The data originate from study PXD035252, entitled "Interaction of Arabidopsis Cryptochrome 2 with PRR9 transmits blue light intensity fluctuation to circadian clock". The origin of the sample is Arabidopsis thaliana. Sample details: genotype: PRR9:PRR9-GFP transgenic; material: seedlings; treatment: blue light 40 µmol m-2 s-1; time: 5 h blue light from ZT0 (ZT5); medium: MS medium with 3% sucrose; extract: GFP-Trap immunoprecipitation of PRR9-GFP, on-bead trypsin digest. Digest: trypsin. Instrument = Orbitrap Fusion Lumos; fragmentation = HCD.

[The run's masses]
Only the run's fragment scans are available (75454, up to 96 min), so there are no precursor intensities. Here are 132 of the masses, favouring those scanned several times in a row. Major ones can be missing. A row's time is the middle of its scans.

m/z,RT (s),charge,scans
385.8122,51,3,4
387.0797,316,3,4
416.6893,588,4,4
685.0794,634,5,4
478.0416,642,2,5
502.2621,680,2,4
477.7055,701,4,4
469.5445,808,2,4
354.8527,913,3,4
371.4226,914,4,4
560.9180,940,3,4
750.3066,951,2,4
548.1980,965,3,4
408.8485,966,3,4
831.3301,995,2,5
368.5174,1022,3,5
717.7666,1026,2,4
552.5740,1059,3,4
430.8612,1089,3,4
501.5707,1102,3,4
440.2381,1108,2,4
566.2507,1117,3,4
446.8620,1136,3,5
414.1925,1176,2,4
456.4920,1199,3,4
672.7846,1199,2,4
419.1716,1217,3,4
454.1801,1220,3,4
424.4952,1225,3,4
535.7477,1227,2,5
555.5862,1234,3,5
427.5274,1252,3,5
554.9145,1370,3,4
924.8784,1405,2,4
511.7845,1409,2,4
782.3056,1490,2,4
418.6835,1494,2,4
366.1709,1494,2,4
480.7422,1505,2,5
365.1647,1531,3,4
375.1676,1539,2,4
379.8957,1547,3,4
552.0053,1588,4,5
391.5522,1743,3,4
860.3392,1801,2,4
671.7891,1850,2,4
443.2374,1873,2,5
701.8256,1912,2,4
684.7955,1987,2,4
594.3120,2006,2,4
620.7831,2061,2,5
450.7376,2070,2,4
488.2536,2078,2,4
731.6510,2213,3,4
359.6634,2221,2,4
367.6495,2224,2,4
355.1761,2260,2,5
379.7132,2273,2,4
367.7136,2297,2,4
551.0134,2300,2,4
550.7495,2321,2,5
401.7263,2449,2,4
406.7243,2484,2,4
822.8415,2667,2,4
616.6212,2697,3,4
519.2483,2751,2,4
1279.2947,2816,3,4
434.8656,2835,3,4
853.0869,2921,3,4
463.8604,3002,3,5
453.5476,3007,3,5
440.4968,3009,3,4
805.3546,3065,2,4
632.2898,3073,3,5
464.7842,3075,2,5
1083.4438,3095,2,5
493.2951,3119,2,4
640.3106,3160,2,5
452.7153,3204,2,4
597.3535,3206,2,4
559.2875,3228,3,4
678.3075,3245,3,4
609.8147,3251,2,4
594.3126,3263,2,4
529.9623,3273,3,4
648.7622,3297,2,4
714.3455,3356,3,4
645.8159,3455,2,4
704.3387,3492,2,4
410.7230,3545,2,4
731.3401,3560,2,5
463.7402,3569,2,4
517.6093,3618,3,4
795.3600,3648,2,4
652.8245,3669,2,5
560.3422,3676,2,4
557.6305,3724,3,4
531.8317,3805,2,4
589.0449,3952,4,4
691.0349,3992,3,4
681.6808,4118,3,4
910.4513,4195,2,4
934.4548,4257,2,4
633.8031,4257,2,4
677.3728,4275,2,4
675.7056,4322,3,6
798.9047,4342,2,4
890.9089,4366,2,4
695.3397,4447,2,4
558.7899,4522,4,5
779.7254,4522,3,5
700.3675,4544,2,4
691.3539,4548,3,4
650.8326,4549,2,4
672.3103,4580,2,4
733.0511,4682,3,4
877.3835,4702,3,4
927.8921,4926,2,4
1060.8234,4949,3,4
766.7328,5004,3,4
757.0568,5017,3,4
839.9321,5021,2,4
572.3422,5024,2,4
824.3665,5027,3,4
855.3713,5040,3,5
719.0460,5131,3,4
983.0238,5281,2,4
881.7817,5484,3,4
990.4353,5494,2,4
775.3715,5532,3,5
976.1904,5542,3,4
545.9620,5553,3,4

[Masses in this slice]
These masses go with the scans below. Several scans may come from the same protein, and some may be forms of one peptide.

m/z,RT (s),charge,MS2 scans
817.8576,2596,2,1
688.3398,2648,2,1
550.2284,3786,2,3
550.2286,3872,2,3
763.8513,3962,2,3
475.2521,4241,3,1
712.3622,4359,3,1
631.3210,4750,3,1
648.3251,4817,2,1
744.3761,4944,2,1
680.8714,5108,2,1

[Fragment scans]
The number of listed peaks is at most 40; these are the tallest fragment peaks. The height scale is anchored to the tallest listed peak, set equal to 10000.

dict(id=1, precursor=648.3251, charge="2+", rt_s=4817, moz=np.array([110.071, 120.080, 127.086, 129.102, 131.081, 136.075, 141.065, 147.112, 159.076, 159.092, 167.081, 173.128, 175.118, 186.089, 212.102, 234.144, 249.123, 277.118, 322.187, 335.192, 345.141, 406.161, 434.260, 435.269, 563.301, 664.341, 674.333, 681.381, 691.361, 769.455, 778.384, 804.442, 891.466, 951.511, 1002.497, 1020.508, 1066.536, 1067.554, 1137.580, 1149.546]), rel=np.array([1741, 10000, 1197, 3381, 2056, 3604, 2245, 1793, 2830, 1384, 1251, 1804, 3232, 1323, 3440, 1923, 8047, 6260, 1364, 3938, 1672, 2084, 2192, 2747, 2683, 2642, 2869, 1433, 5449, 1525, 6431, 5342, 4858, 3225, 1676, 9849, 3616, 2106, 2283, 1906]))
Assignments: 147.112: y1; 234.144: y2; 335.192: y3; 434.260: y4; 563.301: y5; 691.361: y6; 804.442: y7; 951.511: y8; 1066.536: y9; 1137.580: y10; 159.076: b2; 345.141: b4; 1149.546: b11; 129.102: y1-18; 674.333: y6-17; 141.065: b2-18; 212.102: b3-18; 131.081: a2; 120.080: imm(F)
Match: GTADFLQEVTSK (very strong)
From: ABC transporter G family member 36 (ABCG36, Q9XIE2) (or a close relative)

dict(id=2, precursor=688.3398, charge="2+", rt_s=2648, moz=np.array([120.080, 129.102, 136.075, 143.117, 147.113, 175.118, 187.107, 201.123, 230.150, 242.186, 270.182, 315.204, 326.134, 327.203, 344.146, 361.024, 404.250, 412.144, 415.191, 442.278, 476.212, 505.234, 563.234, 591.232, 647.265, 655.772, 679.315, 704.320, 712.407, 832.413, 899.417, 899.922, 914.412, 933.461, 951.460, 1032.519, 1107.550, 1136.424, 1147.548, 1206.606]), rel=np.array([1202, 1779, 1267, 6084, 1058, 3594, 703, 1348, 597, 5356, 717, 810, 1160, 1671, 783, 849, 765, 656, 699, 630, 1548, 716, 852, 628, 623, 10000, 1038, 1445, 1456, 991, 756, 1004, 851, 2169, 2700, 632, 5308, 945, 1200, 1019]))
Assignments: 175.118: y1; 476.212: y4; 591.232: y5; 704.320: y6; 832.413: y7; 933.461: y8; 1032.519: y9; 1147.548: y10; 344.146: b3; 326.134: b3-18; 201.123: a2
Match: EVDVTKLDGEDR (very strong)
From: ABC transporter G family member 36 (ABCG36, Q9XIE2)

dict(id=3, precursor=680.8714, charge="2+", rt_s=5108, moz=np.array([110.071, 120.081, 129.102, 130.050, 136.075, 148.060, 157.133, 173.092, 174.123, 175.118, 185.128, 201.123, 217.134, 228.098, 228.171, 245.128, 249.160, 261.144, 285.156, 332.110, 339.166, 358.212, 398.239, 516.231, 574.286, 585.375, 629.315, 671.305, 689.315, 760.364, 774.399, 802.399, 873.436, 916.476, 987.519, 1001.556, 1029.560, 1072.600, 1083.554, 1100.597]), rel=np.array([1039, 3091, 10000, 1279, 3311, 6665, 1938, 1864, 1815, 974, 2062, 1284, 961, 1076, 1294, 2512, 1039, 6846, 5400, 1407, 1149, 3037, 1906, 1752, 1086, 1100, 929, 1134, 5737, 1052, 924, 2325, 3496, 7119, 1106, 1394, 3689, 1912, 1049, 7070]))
Assignments: 148.060: y1; 261.144: y2; 228.171: b2; 585.375: b5; 916.476: b8; 1029.560: b9; 1100.597: b10; 130.050: y1-18; 1072.600: a10; 332.110: int SED; 358.212: int PFI; 574.286: int PFISE; 689.315: int PFISED; 120.081: imm(F)
Match: KVPFISEDIALE (very strong)
From: Photosystem I reaction center subunit N, chloroplastic (PSAN, P49107)

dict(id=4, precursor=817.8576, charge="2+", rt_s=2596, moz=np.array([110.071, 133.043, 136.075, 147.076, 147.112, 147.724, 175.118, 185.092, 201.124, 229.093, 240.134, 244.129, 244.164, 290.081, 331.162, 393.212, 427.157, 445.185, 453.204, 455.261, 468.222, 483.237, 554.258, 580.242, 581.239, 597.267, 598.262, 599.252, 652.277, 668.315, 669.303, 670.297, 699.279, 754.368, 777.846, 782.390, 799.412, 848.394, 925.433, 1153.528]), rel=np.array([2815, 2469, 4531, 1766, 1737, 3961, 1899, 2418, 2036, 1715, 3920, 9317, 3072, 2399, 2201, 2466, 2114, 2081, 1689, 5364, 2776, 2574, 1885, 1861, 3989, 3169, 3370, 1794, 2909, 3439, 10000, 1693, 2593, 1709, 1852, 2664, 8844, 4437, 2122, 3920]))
Assignments: 147.076: y1; 244.129: y2; 331.162: y3; 468.222: y4; 925.433: y8; 201.124: b2; 581.239: b5; 599.252: y10-17^2+; 240.134: b3-18; 110.071: imm(H); 133.043: imm(C(cam)); 136.075: imm(Y)
Match: ISGYC[Carbamidomethyl]EQTDIHSPQ (very strong)
From: ABC transporter G family member 36 (ABCG36, Q9XIE2) (or a close relative)

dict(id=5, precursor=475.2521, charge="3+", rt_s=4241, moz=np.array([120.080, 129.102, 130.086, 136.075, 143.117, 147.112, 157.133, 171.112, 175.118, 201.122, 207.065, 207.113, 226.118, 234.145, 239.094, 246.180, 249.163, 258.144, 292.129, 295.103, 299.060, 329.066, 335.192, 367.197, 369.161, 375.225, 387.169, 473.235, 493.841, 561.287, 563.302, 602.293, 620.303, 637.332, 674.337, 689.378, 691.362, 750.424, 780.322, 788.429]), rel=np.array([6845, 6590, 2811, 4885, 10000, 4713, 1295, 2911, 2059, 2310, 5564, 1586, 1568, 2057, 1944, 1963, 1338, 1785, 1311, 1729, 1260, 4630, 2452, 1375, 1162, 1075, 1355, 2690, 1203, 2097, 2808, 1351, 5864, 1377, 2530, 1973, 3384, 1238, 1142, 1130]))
Compared with scan 1, the neutral mass is about 128.10 Da heavier. The peaks in common include that scan's y1, y2, y3, y5 and y6. Shifted by that mass: scan 1's b4 to 473.235 (b5 here).
Assignments: 147.112: y1; 234.145: y2; 335.192: y3; 563.302: y5; 691.362: y6; 473.235: b5; 620.303: b6; 367.197: b7^2+; 129.102: y1-18; 130.086: y1-17; 674.337: y6-17; 602.293: b6-18; 120.080: imm(F)
Match: KGTADFLQEVTSK (very strong)
From: ABC transporter G family member 36 (ABCG36, Q9XIE2) (or a close relative)

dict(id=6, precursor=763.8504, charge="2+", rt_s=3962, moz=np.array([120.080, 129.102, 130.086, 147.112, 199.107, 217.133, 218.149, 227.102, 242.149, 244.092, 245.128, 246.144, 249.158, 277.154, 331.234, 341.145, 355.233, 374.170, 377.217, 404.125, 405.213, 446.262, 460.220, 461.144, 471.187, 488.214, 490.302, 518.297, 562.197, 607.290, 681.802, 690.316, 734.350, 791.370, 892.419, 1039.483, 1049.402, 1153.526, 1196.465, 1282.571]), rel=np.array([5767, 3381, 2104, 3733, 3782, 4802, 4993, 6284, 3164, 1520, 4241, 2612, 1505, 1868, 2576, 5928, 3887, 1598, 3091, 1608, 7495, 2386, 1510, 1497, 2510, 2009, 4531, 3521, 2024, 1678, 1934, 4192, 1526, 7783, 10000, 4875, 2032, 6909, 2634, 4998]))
Assignments: 147.112: y1; 218.149: y2; 331.234: y3; 446.262: y4; 734.350: y6; 791.370: y7; 892.419: y8; 1039.483: y9; 1153.526: y10; 1282.571: y11; 690.316: y12^2+; 245.128: b2; 374.170: b3; 488.214: b4; 1196.465: b10; 129.102: y1-18; 130.086: y1-17; 681.802: y12-17^2+; 471.187: b4-17; 217.133: a2; 460.220: a4; 199.107: int PE-28; 227.102: int PE; 244.092: int EN; 341.145: int PEN; 404.125: int C[Carbamidomethyl]QD; 461.144: int GC[Carbamidomethyl]QD; 120.080: imm(F)
Match: FPENFTGC[Carbamidomethyl]QDLAK (very strong)
From: Photosystem I reaction center subunit N, chloroplastic (PSAN, P49107)

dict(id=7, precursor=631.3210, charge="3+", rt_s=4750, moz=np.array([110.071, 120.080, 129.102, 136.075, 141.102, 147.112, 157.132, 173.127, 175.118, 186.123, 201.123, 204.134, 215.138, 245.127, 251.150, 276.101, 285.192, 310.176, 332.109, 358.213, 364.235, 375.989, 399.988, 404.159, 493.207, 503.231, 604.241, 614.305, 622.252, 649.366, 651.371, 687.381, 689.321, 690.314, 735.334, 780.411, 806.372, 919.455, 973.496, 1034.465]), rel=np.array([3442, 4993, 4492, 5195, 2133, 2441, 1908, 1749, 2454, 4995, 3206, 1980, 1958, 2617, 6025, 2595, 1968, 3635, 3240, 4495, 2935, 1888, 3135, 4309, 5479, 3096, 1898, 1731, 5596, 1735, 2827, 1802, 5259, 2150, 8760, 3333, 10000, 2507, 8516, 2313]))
Assignments: 147.112: y1; 204.134: y2; 493.207: y4; 622.252: y5; 735.334: y6; 806.372: y7; 919.455: y8; 186.123: b1; 285.192: b2; 973.496: b8; 129.102: y1-18; 604.241: y5-18; 364.235: b3-18; 173.127: int IS-28; 201.123: int IS; 245.127: int PF; 332.109: int SED; 358.213: int PFI; 120.080: imm(F)
Match: [Carbamidomethyl]-KVPFISEDIALEC[Carbamidomethyl]EGK (strong)
From: Photosystem I reaction center subunit N, chloroplastic (PSAN, P49107)

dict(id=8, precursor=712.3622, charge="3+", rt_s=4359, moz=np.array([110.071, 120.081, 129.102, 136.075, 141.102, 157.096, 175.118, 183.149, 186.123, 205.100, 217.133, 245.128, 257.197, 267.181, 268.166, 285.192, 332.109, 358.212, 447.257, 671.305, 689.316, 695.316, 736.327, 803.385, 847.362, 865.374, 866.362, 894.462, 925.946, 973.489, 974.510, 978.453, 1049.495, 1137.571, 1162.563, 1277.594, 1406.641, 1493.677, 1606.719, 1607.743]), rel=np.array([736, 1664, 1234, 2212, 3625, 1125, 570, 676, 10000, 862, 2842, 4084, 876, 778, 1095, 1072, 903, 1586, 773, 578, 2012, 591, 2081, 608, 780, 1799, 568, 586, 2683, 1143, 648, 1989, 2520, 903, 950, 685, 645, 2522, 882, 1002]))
Compared with scan 7, the neutral mass is about 243.12 Da heavier. Shared peaks include scan 7's b1, b2 and b8. Moved by the same mass: scan 7's y2 to 447.257 (y4 here), y4 to 736.327 (y6 here), y5 to 865.374 (y7 here), y6 to 978.453 (y8 here), y7 to 1049.495 (y9 here).
Assignments: 447.257: y4; 736.327: y6; 865.374: y7; 978.453: y8; 1049.495: y9; 1162.563: y10; 1277.594: y11; 1406.641: y12; 1493.677: y13; 925.946: y16^2+; 186.123: b1; 285.192: b2; 973.489: b8; 129.102: y1-18; 847.362: y7-18; 695.316: y12-17^2+; 267.181: b2-18; 268.166: b2-17; 257.197: a2; 217.133: int PF-28; 245.128: int PF; 332.109: int SED; 358.212: int PFI; 689.316: int PFISED; 120.081: imm(F)
Match: [Carbamidomethyl]-KVPFISEDIALEC[Carbamidomethyl]EGKDK (strong)
From: Photosystem I reaction center subunit N, chloroplastic (PSAN, P49107)

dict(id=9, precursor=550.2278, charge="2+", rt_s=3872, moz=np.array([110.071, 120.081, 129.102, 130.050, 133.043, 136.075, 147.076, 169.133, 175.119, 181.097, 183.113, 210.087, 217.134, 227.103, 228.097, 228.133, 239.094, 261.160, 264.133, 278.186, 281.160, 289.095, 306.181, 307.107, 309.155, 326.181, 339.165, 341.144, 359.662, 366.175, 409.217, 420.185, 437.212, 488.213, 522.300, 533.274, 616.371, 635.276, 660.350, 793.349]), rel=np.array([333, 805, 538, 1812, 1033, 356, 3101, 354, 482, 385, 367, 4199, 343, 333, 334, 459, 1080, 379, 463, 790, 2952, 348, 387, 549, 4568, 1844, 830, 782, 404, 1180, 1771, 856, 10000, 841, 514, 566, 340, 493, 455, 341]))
Assignments: 147.076: y1; 307.107: y2; 488.213: b4; 635.276: b5; 793.349: b7; 130.050: y1-17; 289.095: y2-18; 217.134: a2; 120.081: imm(F); 133.043: imm(C(cam))
Match: FPENFTGC[Carbamidomethyl]Q (very strong)
From: Photosystem I reaction center subunit N, chloroplastic (PSAN, P49107)

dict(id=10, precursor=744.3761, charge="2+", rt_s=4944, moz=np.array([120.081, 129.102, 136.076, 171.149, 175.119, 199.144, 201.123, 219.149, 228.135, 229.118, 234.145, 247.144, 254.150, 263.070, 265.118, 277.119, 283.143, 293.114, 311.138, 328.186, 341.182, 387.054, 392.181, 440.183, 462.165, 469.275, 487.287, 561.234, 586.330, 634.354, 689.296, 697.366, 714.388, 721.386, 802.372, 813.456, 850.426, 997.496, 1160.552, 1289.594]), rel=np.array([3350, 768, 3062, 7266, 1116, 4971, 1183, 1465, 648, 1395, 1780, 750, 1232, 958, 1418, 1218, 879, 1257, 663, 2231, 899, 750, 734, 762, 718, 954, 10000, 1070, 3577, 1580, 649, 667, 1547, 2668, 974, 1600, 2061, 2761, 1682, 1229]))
Assignments: 234.145: y2; 487.287: y5; 634.354: y6; 721.386: y7; 850.426: y8; 997.496: y9; 1160.552: y10; 1289.594: y11; 199.144: b2; 328.186: b3; 129.102: y1-18; 469.275: y5-18; 171.149: a2; 201.123: int VE-28; 229.118: int VE; 254.150: int PGV; 265.118: int EY-28; 277.119: int FE; 283.143: int YF-28; 293.114: int EY; 311.138: int YF; 341.182: int PGVS; 392.181: int VEY; 440.183: int EYF; 120.081: imm(F); 136.076: imm(Y)
Match: VVEYFESFPGVSK (very strong)
From: ABC transporter G family member 36 (ABCG36, Q9XIE2)

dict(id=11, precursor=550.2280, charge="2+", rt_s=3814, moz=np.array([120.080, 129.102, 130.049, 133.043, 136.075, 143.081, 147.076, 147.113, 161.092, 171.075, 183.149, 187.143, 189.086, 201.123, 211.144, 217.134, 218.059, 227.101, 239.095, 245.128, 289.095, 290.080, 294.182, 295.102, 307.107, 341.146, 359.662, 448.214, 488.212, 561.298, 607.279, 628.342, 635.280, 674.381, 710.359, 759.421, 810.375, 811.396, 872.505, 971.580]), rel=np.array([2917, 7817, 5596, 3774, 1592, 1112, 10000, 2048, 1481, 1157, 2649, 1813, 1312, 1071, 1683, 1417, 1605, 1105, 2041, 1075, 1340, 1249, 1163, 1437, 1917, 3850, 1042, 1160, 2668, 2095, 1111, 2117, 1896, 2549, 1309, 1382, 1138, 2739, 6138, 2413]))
The same precursor as scan 9. Recurring here: that scan's b4, b5, y1 and y2.
Assignments: 147.076: y1; 307.107: y2; 245.128: b2; 488.212: b4; 635.280: b5; 130.049: y1-17; 289.095: y2-18; 290.080: y2-17; 217.134: a2; 341.146: int PEN; 120.080: imm(F); 133.043: imm(C(cam))
Match: FPENFTGC[Carbamidomethyl]Q (very strong)
From: Photosystem I reaction center subunit N, chloroplastic (PSAN, P49107)

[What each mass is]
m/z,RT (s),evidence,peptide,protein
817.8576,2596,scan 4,ISGYC[Carbamidomethyl]EQTDIHSPQ,ABCG36 (or a close relative)
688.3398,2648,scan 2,EVDVTKLDGEDR,ABCG36
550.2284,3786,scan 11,FPENFTGC[Carbamidomethyl]Q,PSAN
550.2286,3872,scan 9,FPENFTGC[Carbamidomethyl]Q,PSAN
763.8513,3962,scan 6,FPENFTGC[Carbamidomethyl]QDLAK,PSAN
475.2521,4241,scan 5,KGTADFLQEVTSK,ABCG36 (or a close relative)
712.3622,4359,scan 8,[Carbamidomethyl]-KVPFISEDIALEC[Carbamidomethyl]EGKDK,PSAN
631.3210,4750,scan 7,[Carbamidomethyl]-KVPFISEDIALEC[Carbamidomethyl]EGK,PSAN
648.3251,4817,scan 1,GTADFLQEVTSK,ABCG36 (or a close relative)
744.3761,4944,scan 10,VVEYFESFPGVSK,ABCG36
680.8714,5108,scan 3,KVPFISEDIALE,PSAN

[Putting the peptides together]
- Scans 1, 2, 4, 5 and 10: 5 peptides of ABC transporter G family member 36 (ABCG36, Q9XIE2). These scans cover residues 89-100, 446-458, 953-966 and 1111-1123 of its 1469 residues. 3 of the peptides could also come from a close relative.
- Scans 3, 6, 7, 8, 9 and 11: 5 peptides of Photosystem I reaction center subunit N, chloroplastic (PSAN, P49107). These scans cover residues 128-140 and 143-160 of its 171 residues.